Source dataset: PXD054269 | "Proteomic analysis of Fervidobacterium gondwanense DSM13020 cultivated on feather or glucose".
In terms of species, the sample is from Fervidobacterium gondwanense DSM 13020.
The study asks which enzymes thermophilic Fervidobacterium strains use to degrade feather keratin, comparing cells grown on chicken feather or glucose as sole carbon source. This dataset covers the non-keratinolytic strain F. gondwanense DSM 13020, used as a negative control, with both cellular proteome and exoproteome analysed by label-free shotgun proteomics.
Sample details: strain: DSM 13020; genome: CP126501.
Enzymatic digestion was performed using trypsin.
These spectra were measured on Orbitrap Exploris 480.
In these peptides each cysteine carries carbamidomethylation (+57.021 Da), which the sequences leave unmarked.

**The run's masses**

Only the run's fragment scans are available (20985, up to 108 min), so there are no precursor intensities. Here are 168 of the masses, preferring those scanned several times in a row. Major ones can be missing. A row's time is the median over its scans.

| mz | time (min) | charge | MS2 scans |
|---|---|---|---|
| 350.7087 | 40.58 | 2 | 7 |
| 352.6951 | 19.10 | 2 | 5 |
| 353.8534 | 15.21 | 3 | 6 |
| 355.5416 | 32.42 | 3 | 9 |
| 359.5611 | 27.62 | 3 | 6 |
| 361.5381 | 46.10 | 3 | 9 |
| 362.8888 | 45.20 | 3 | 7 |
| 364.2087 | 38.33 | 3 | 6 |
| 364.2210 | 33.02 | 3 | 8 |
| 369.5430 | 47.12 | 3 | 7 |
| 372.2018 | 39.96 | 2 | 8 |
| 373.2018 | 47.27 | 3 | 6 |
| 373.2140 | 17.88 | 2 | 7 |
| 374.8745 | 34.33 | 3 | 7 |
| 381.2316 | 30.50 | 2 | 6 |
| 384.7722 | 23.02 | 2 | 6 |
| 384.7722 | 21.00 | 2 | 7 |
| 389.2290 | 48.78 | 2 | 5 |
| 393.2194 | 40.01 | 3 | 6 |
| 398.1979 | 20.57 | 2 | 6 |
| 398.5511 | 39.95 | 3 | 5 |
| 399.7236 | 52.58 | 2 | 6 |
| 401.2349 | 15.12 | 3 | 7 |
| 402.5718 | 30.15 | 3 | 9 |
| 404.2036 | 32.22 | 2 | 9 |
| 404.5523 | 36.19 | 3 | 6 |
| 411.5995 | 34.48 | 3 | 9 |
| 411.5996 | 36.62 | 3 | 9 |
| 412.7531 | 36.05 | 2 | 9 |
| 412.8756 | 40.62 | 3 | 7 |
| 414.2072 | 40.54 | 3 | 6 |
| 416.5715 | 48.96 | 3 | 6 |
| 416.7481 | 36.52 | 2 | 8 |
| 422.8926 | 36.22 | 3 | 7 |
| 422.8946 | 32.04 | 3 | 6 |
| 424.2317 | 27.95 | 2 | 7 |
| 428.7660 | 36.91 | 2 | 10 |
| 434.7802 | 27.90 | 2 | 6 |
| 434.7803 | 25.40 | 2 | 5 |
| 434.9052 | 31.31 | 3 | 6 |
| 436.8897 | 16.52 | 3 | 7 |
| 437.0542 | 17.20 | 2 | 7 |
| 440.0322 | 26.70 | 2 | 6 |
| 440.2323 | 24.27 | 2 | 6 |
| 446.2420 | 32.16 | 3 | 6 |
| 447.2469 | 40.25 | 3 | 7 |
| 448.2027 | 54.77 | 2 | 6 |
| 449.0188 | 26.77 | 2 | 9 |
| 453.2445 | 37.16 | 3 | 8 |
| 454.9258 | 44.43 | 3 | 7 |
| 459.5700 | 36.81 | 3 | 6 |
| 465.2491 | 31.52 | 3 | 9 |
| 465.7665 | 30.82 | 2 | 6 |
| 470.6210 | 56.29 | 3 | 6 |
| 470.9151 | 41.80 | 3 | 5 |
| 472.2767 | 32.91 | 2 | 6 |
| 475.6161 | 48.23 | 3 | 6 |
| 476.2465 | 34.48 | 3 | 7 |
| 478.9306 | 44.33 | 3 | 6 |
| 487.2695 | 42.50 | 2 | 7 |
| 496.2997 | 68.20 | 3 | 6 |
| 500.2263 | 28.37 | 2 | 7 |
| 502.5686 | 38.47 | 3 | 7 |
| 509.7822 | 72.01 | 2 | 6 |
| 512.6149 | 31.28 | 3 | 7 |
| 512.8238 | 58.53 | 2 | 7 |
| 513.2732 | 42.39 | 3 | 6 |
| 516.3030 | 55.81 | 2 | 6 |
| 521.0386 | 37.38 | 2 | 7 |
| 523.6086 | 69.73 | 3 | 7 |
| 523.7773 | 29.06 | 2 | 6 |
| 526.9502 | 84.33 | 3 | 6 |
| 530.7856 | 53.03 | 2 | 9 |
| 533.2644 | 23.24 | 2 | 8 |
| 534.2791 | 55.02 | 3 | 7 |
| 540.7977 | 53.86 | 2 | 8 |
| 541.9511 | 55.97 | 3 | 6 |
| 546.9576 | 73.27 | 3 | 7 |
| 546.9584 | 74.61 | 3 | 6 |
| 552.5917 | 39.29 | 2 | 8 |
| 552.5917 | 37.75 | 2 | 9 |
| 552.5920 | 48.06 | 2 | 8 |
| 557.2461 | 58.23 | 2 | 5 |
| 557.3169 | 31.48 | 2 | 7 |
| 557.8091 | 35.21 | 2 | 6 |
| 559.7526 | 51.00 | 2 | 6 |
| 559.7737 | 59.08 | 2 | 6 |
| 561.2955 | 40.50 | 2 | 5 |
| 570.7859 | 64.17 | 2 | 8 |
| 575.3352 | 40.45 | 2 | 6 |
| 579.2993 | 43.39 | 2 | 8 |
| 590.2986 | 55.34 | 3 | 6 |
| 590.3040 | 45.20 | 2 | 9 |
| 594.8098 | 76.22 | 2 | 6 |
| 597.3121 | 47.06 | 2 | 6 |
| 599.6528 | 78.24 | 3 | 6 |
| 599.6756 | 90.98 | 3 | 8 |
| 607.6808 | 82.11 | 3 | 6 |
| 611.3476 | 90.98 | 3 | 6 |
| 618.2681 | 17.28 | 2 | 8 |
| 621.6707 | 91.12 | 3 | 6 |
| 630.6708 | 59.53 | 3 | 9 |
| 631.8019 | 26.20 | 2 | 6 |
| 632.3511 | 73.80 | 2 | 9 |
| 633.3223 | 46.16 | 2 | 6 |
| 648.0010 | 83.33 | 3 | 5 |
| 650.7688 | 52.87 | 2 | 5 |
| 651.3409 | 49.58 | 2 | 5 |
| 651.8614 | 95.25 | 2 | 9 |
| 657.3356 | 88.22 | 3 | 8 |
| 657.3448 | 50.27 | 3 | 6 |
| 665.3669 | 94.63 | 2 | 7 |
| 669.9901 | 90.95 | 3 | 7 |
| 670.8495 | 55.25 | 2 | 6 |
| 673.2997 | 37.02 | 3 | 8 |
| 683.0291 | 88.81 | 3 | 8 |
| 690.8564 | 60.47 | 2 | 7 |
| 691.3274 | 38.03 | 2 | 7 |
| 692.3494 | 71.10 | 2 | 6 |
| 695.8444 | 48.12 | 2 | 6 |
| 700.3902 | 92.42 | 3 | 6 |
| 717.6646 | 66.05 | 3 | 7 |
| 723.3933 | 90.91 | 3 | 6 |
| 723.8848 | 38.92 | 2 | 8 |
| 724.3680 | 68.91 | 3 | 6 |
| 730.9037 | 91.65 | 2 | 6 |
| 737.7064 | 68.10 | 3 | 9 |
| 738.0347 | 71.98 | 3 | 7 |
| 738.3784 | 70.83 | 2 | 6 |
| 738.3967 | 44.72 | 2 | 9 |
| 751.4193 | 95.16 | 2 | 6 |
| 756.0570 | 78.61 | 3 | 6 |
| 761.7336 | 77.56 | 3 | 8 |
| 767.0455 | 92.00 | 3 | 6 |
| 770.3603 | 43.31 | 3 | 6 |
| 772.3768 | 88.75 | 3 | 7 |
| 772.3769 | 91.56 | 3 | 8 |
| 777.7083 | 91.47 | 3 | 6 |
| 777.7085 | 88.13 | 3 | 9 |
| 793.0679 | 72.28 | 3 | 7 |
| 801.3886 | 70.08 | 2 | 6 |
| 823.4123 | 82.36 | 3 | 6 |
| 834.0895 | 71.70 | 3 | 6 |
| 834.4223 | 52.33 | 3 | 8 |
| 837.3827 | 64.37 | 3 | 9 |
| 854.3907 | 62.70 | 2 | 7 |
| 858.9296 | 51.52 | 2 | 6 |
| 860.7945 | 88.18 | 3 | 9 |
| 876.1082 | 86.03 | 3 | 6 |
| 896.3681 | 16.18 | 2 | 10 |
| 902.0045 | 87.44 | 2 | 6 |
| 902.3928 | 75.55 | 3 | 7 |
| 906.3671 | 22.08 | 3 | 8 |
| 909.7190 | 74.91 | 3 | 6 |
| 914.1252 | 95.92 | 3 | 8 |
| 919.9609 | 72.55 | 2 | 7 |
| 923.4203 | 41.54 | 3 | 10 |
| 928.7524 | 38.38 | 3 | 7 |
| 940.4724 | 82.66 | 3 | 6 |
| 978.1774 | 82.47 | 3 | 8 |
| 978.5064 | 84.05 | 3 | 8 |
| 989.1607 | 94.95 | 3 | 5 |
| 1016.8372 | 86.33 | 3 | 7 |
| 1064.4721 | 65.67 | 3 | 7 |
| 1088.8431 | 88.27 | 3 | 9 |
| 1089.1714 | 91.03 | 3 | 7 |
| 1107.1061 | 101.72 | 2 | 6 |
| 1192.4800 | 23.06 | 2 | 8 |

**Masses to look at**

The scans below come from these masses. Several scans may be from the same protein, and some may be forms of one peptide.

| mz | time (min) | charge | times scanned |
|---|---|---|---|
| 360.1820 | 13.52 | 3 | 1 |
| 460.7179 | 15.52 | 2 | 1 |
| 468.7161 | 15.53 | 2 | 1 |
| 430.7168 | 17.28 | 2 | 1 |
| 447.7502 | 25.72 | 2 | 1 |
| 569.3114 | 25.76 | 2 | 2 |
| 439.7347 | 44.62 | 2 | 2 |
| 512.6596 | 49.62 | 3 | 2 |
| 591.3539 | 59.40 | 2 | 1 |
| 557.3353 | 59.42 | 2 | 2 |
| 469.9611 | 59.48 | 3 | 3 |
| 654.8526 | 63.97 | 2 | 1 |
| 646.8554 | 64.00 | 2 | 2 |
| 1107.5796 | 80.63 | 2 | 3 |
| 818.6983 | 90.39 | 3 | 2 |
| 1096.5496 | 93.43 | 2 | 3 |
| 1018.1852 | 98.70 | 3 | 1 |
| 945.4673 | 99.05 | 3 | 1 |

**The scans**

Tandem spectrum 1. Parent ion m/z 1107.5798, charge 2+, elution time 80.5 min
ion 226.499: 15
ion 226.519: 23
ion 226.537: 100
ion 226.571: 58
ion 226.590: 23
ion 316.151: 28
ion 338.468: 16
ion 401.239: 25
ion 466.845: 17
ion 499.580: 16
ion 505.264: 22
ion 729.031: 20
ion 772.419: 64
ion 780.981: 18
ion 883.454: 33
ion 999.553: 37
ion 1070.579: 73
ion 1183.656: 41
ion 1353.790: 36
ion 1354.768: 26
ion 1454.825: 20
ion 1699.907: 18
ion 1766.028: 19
Annotation:
y4	505.264
y7	772.419
y9	999.553
y10	1070.579
y11	1183.656
y13	1353.790
y14	1454.825
b3	316.151
y8-NH3	883.454
Hits:
  LSDISDETGLIAVQGPLTQEK	90%

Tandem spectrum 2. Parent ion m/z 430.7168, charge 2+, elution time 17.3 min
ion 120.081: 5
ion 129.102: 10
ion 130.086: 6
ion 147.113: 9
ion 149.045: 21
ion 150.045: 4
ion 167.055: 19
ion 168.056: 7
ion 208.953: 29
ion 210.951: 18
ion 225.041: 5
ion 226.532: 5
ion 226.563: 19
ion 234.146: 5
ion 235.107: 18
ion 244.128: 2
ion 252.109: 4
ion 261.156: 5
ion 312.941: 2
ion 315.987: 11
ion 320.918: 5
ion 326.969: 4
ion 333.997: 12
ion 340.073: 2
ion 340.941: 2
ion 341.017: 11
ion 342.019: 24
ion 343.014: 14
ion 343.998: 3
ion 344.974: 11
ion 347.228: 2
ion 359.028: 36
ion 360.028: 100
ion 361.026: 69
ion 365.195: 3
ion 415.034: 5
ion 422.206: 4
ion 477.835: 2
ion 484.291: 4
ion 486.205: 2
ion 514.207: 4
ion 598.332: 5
Annotation:
y1	147.113
y2	234.146
y3	347.228
y4	484.291
y5	598.332
b4	514.207
y1-H2O	129.102
y1-NH3	130.086
a2	235.107
precursor-NH3 2+	422.206
imm(F)	120.081
Hits:
  DFNHISK	90%

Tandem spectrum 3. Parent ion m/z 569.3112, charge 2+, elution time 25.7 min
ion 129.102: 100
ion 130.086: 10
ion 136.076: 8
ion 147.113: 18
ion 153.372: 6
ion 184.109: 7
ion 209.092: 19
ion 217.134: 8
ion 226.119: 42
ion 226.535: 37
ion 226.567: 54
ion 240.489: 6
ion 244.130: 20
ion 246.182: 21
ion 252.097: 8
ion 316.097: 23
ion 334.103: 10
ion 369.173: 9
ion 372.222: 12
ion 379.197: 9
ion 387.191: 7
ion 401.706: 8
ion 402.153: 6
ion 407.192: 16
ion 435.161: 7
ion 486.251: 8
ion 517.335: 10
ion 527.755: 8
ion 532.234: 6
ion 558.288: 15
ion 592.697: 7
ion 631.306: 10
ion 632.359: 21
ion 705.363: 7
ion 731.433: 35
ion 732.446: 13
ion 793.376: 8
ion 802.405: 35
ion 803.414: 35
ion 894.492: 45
Annotation:
y1	147.113
y2	246.182
y5	517.335
y6	632.359
y7	731.433
y8	894.492
b2	244.130
b3	407.192
b7	793.376
y1-H2O	129.102
y1-NH3	130.086
b2-H2O	226.119
a3	379.197
int. VDAT	387.191
imm(Y)	136.076
Hits:
  DKYVDATVVK	99%

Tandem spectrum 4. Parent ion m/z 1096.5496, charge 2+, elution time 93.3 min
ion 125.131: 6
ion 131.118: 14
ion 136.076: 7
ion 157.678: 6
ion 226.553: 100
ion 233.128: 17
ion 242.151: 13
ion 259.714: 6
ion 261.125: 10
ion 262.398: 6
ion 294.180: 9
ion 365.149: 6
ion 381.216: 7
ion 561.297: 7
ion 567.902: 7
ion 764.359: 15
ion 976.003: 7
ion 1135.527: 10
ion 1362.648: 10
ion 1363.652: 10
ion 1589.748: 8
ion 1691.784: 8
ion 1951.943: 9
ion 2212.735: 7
Annotation:
y2	294.180
y3	381.216
y6	764.359
y9	1135.527
y11	1362.648
b2	242.151
imm(Y)	136.076
y11 M+1	1363.652
Hits:
  LQPYTNLNLEEIGYYSFK	90%

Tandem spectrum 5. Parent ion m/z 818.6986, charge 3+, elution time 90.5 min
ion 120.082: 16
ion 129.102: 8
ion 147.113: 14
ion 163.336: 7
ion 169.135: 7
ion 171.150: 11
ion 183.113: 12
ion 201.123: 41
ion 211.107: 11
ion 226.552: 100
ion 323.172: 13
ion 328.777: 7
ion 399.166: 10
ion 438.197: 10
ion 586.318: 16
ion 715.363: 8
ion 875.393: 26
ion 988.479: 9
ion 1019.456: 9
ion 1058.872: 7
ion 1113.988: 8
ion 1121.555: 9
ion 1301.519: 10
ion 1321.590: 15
Annotation:
y1	147.113
y6	586.318
y7	715.363
y8	875.393
y8 2+	438.197
y9	988.479
y12	1321.590
y18 2+	1019.456
y1-H2O	129.102
b2-H2O	211.107
b4-H2O	399.166
b12-H2O	1301.519
a2	201.123
imm(F)	120.082
Hits:
  EVGMFDVSHMGEFICEGPDAVK	90%

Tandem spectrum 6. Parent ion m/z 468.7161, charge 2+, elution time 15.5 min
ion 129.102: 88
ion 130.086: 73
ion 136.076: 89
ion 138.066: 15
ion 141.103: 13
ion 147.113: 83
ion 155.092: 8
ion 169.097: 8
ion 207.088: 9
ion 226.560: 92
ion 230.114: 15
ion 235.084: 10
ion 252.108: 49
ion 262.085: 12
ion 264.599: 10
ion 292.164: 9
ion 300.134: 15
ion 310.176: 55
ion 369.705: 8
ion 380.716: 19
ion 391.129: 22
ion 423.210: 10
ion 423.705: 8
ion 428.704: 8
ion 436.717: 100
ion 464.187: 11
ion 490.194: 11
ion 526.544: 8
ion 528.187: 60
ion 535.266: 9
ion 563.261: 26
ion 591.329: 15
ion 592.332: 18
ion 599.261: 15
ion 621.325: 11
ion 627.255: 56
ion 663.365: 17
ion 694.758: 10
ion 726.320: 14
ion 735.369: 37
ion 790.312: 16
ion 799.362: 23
Annotation:
y1	147.113
y2	310.176
y6	799.362
b2	252.108
b4	528.187
b4 2+	264.599
b5	627.255
b6	790.312
y1-H2O	129.102
y1-NH3	130.086
y2-H2O	292.164
y5-CH4SO	621.325
y6-CH4SO	735.369
b2-NH3	235.084
b4-CH4SO	464.187
b6-CH4SO	726.320
a5	599.261
precursor-CH4SO 2+	436.717
int. NM(+15.99)	262.085
int. NM(+15.99)E	391.129
int. NM(+15.99)EV	490.194
imm(Y)	136.076
Hits:
  HNM(+15.99)EVYK	99%

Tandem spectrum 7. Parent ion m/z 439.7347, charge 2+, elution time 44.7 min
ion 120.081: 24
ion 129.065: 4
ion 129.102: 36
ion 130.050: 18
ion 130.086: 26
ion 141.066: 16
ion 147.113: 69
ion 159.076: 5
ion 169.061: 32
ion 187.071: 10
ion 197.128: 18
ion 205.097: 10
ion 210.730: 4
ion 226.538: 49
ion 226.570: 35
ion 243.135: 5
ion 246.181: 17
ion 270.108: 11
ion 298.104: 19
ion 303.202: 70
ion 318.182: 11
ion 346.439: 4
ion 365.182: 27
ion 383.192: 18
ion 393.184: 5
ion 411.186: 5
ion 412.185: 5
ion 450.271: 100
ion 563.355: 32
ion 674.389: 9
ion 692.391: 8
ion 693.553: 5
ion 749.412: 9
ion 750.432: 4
Annotation:
y1	147.113
y2	246.181
y3	303.202
y4	450.271
y5	563.355
y6	692.391
y7	749.412
b2	187.071
y1-H2O	129.102
y1-NH3	130.086
y6-H2O	674.389
b2-H2O	169.061
b3-H2O	298.104
b4-H2O	411.186
a2	159.076
int. FG	205.097
int. EI	243.135
int. IFG	318.182
imm(F)	120.081
Hits:
  EGEIFGVK	99%

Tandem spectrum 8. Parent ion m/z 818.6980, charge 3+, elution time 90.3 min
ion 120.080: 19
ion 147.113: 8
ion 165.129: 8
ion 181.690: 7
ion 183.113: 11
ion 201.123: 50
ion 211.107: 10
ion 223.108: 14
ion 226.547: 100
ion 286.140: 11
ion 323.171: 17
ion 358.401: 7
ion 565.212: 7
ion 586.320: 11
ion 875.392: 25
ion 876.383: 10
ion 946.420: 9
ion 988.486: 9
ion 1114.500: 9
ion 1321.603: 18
Same precursor as scan 5 and at about the same time. The peaks in common include that scan's y1, y6, y8, y9 and y12.
Annotation:
y1	147.113
y6	586.320
y8	875.392
y9	988.486
y12	1321.603
b3	286.140
b2-H2O	211.107
a2	201.123
imm(F)	120.080
Hits:
  EVGMFDVSHMGEFICEGPDAVK	90%

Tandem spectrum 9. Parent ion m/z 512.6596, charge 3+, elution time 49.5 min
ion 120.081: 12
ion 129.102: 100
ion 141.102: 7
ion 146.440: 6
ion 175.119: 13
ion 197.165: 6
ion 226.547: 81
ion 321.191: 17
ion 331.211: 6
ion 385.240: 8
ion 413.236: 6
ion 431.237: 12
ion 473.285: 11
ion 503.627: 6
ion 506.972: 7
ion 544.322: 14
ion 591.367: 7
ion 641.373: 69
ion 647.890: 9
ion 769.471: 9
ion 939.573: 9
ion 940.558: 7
Annotation:
y1	175.119
y5	473.285
y6	544.322
y7	641.373
y7 2+	321.191
y8	769.471
y8 2+	385.240
y10	939.573
y13 2+	647.890
Hits:
  KLLEIGIKPAGLGAR	99%

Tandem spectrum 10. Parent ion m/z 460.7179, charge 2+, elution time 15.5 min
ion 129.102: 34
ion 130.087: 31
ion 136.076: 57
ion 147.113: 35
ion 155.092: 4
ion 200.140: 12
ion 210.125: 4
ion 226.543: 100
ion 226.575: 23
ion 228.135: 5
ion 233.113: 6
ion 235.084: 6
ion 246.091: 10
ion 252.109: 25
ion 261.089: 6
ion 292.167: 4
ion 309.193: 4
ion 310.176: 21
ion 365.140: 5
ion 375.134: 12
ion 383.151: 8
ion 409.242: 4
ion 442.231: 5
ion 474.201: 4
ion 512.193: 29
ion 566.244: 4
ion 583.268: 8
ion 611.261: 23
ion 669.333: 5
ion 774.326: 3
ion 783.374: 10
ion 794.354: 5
Compared with scan 6, this peptide measures about 16.00 Da lighter. Shared peaks include scan 6's b2, y1 and y2. Shifted by that mass: scan 6's b4 to 512.193, b5 to 611.261, b6 to 774.326, y6 to 783.374.
Annotation:
y1	147.113
y2	310.176
y3	409.242
y5	669.333
y6	783.374
b2	252.109
b3	383.151
b4	512.193
b5	611.261
b6	774.326
y1-H2O	129.102
y1-NH3	130.087
y2-H2O	292.167
b2-NH3	235.084
b3-H2O	365.140
a5	583.268
int. NM	246.091
int. ME	261.089
int. NME	375.134
int. NMEV	474.201
imm(Y)	136.076
Hits:
  HNMEVYK	99%

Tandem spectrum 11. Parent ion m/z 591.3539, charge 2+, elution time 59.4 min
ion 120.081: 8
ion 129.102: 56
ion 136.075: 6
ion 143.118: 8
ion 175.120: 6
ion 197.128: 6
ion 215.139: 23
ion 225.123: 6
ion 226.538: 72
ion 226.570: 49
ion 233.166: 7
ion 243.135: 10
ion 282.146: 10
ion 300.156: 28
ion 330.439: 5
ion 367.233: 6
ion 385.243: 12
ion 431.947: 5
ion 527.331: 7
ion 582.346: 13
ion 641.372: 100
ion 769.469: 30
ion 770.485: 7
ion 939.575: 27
Against scan 9, this peptide measures about 354.26 Da lighter. Recurring here: scan 9's y1, y7, y8, y8 2+ and y10.
Annotation:
y1	175.120
y7	641.372
y8	769.469
y8 2+	385.243
y10	939.575
b2	243.135
b3	300.156
b2-H2O	225.123
b3-H2O	282.146
a2	215.139
precursor-H2O 2+	582.346
Hits:
  EIGIKPAGLGAR	90%

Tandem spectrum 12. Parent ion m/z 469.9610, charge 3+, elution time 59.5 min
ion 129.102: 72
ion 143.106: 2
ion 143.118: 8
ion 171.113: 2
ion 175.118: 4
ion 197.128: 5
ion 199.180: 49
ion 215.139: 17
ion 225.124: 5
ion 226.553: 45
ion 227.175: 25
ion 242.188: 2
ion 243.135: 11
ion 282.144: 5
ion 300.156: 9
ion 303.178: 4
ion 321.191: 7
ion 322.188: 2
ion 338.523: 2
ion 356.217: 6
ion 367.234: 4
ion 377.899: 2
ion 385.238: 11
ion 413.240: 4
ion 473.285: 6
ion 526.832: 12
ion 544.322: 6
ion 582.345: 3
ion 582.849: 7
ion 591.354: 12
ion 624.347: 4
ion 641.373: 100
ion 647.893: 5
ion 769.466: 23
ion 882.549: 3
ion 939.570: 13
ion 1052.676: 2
Relative to scan 9, the neutral mass is about 128.10 Da lighter. The peaks in common include scan 9's y5, y6, y7, y7 2+, y8, y8 2+, y10 and y13 2+.
Annotation:
y1	175.118
y3	303.178
y5	473.285
y6	544.322
y7	641.373
y7 2+	321.191
y8	769.466
y8 2+	385.238
y9	882.549
y10	939.570
y11	1052.676
y11 2+	526.832
y12 2+	591.354
y13 2+	647.893
b2	227.175
b3	356.217
y7-NH3	624.347
y12-H2O 2+	582.345
y12-NH3 2+	582.849
a2	199.180
int. IG-CO	143.118
int. IG	171.113
int. LE-CO	215.139
int. LE-H2O	225.124
int. IK	242.188
int. LE	243.135
int. EIG-H2O	282.144
int. EIG	300.156
int. LEIG	413.240
Hits:
  LLEIGIKPAGLGAR	99%

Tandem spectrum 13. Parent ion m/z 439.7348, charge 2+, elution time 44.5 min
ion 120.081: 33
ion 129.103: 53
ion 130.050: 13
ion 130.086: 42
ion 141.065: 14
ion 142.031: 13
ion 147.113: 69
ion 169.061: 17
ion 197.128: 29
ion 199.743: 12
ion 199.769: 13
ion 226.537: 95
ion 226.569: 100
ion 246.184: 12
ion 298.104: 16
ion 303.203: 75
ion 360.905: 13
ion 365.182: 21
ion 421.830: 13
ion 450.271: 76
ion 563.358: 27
The same precursor as scan 7 and at about the same time. Recurring here: that scan's y1, y2, y3, y4 and y5.
Annotation:
y1	147.113
y2	246.184
y3	303.203
y4	450.271
y5	563.358
y1-H2O	129.103
y1-NH3	130.086
b2-H2O	169.061
b3-H2O	298.104
imm(F)	120.081
Hits:
  EGEIFGVK	99%

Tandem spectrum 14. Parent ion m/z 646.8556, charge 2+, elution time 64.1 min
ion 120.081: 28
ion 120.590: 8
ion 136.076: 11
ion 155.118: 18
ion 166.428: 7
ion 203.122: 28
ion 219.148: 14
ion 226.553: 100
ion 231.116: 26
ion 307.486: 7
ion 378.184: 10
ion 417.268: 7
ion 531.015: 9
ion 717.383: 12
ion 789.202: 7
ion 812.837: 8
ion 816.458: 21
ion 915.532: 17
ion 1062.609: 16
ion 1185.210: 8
Annotation:
y7	717.383
y8	816.458
y9	915.532
y10	1062.609
b2	231.116
b3	378.184
a2	203.122
imm(F)	120.081
Hits:
  VMFVVNAANISK	90%

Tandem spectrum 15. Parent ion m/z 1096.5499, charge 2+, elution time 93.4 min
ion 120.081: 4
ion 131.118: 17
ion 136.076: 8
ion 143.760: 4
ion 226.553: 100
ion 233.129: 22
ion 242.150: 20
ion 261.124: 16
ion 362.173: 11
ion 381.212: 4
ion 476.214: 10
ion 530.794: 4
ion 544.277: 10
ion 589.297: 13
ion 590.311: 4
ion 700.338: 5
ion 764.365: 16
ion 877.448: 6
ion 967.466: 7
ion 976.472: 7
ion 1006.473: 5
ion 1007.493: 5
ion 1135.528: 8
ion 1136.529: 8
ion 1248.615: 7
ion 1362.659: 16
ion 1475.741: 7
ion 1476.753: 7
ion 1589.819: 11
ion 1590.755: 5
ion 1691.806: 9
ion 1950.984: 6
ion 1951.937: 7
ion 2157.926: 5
The same precursor as scan 4 and at about the same time. The peaks in common include scan 4's b2, y3, y6, y9 and y11.
Annotation:
y3	381.212
y4	544.277
y6	764.365
y7	877.448
y8	1006.473
y9	1135.528
y10	1248.615
y11	1362.659
y12	1475.741
b2	242.150
y16-NH3 2+	967.466
b6-NH3	700.338
int. PYT	362.173
int. PYTN	476.214
int. PYTNL	589.297
imm(F)	120.081
imm(Y)	136.076
y9 M+1	1136.529
y12 M+1	1476.753
Hits:
  LQPYTNLNLEEIGYYSFK	99%

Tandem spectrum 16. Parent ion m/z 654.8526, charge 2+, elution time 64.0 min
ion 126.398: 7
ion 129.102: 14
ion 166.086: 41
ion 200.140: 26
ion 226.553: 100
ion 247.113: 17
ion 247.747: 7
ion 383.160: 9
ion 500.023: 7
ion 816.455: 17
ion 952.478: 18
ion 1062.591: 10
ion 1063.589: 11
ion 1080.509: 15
Compared with scan 14, this peptide measures about 15.99 Da heavier. The peaks in common include scan 14's y8 and y10. Shifted by that mass: scan 14's b2 to 247.113.
Annotation:
y8	816.455
y10	1062.591
b2	247.113
y1-H2O	129.102
y10 M+1	1063.589
Hits:
  VM(+15.99)FVVNAANISK	60%
  something else	40%

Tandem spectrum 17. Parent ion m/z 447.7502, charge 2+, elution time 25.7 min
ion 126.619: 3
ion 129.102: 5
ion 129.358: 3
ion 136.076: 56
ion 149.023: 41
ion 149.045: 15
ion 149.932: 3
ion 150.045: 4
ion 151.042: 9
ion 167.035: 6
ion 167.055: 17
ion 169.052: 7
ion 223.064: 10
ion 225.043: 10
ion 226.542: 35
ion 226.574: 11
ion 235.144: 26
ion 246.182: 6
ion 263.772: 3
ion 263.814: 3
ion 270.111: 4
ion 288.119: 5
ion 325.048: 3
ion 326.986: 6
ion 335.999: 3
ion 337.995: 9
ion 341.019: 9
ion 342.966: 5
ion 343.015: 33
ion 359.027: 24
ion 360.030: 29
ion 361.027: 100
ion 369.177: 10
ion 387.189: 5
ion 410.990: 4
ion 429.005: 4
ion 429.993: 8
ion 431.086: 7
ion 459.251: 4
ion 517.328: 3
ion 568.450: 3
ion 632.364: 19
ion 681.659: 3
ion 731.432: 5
Compared with scan 3, the neutral mass is about 243.12 Da lighter. Recurring here: scan 3's y2, y5, y6 and y7.
Annotation:
y2	246.182
y5	517.328
y6	632.364
y7	731.432
y1-H2O	129.102
a2	235.144
int. DAT	288.119
int. VDAT	387.189
imm(Y)	136.076
Hits:
  YVDATVVK	80%
  something else	20%

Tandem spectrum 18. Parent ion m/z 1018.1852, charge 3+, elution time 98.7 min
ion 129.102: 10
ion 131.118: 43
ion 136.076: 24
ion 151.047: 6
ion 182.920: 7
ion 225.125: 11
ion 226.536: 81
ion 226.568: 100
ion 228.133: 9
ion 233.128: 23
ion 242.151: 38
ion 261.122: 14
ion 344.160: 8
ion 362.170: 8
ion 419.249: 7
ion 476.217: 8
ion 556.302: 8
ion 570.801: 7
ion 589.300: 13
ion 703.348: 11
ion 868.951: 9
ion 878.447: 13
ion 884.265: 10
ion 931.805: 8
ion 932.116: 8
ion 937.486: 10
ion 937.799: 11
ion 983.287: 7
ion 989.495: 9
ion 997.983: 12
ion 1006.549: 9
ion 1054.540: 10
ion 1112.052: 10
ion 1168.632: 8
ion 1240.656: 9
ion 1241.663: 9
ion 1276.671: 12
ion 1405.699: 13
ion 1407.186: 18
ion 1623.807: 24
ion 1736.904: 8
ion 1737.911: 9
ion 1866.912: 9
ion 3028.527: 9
Annotation:
y8	878.447
y9	1006.549
y11	1240.656
y14	1623.807
y15	1736.904
y15 2+	868.951
y17 2+	997.983
y18 2+	1054.540
y24 2+	1405.699
b2	242.151
y1-H2O	129.102
y17-NH3 2+	989.495
b2-NH3	225.125
int. PYT-H2O	344.160
int. PYT	362.170
int. PYTN	476.217
int. PYTNL	589.300
imm(Y)	136.076
y11 M+1	1241.663
y15 M+1	1737.911
Hits:
  LQPYTNLNLEEIGYYSFKEGEIFGVK via the M+1 peak	90%

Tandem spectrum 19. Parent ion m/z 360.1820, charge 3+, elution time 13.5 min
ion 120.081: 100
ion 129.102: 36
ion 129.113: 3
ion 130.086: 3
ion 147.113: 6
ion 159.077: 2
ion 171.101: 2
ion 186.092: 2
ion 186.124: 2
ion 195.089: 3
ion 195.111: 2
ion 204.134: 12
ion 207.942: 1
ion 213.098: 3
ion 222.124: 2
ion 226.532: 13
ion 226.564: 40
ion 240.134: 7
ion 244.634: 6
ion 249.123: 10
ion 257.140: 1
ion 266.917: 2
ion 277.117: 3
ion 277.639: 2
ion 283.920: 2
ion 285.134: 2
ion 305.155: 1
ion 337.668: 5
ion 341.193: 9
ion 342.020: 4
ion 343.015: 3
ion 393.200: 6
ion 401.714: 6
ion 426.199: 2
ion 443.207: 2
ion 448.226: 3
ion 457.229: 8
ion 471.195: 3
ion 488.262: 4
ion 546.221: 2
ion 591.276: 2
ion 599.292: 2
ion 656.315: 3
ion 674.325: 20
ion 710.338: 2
Annotation:
y1	147.113
y2	204.134
y3	341.193
y3 2+	171.101
y4	488.262
y4 2+	244.634
y6	674.325
y6 2+	337.668
y7 2+	401.714
b2	277.117
b5	591.276
y1-H2O	129.102
y1-NH3	130.086
y2-H2O	186.124
y5-H2O	599.292
y6-H2O	656.315
y7-NH3 2+	393.200
y8-H2O 2+	457.229
a2	249.123
int. HG	195.089
int. FH-CO	257.140
int. FH	285.134
int. GEFH	471.195
imm(F)	120.081
Hits:
  FEKGEFHGK	99%

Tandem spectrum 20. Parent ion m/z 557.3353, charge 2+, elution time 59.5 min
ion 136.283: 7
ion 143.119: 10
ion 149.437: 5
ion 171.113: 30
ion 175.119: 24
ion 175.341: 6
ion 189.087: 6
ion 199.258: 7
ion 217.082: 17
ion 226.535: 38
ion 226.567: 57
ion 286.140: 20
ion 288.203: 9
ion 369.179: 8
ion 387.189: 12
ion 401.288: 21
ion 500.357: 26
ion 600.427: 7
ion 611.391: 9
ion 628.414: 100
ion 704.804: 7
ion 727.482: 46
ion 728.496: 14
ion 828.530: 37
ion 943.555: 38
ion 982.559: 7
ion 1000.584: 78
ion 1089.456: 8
Annotation:
y1	175.119
y2	288.203
y3	401.288
y4	500.357
y5	628.414
y6	727.482
y7	828.530
y8	943.555
y9	1000.584
b2	171.113
b3	286.140
b4	387.189
y5-NH3	611.391
y9-H2O	982.559
b4-H2O	369.179
a2	143.119
int. DT-CO	189.087
int. DT	217.082
Hits:
  LGDTVQVLIR	99%

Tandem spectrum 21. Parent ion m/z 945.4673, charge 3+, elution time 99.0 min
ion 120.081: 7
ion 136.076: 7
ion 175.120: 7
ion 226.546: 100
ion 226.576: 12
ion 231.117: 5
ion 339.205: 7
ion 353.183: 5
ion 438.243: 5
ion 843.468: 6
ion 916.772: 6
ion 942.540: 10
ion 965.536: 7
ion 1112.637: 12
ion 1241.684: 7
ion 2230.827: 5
Annotation:
y1	175.120
y7	843.468
y8	942.540
y10	1112.637
y11	1241.684
b2	231.117
int. PLQ	339.205
imm(F)	120.081
imm(Y)	136.076
Hits:
  MVEFAGYYMPLQYEGIVNEVNLVR	90%

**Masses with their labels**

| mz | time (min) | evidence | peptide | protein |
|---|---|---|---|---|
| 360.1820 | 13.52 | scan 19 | FEKGEFHGK | gcvT |
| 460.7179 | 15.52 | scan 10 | HNMEVYK | gcvT |
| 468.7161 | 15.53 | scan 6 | HNM(+15.99)EVYK | gcvT |
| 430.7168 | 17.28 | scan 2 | DFNHISK | gcvT |
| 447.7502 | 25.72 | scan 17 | YVDATVVK (uncertain) | gcvT, if the peptide is right |
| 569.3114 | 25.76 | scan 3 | DKYVDATVVK | gcvT |
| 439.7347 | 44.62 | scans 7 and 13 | EGEIFGVK | gcvT |
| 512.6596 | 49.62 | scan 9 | KLLEIGIKPAGLGAR | gcvT |
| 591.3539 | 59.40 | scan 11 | EIGIKPAGLGAR | gcvT |
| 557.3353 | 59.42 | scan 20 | LGDTVQVLIR | gcvT |
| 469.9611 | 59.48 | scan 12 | LLEIGIKPAGLGAR | gcvT |
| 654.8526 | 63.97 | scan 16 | VM(+15.99)FVVNAANISK (uncertain) | gcvT, if the peptide is right |
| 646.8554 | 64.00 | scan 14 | VMFVVNAANISK | gcvT |
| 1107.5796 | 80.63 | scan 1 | LSDISDETGLIAVQGPLTQEK | gcvT |
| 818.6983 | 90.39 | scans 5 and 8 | EVGMFDVSHMGEFICEGPDAVK | gcvT |
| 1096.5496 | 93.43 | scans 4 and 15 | LQPYTNLNLEEIGYYSFK | gcvT |
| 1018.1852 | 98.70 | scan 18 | LQPYTNLNLEEIGYYSFKEGEIFGVK via the M+1 peak | gcvT |
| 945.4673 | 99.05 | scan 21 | MVEFAGYYMPLQYEGIVNEVNLVR | gcvT |

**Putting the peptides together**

- Scans 1, 2, 3, 4, 5, 6, 7, 8, 9, 10, 11, 12, 13, 14, 15, 18, 19, 20 and 21: 15 peptides of Aminomethyltransferase (gcvT, A0A1M7SI14). These scans cover residues 86-109, 111-132, 176-194, 203-249, 278-292, 325-333, 361-367 and 399-418 of its 430 residues. Scans 16 and 17 may belong here too.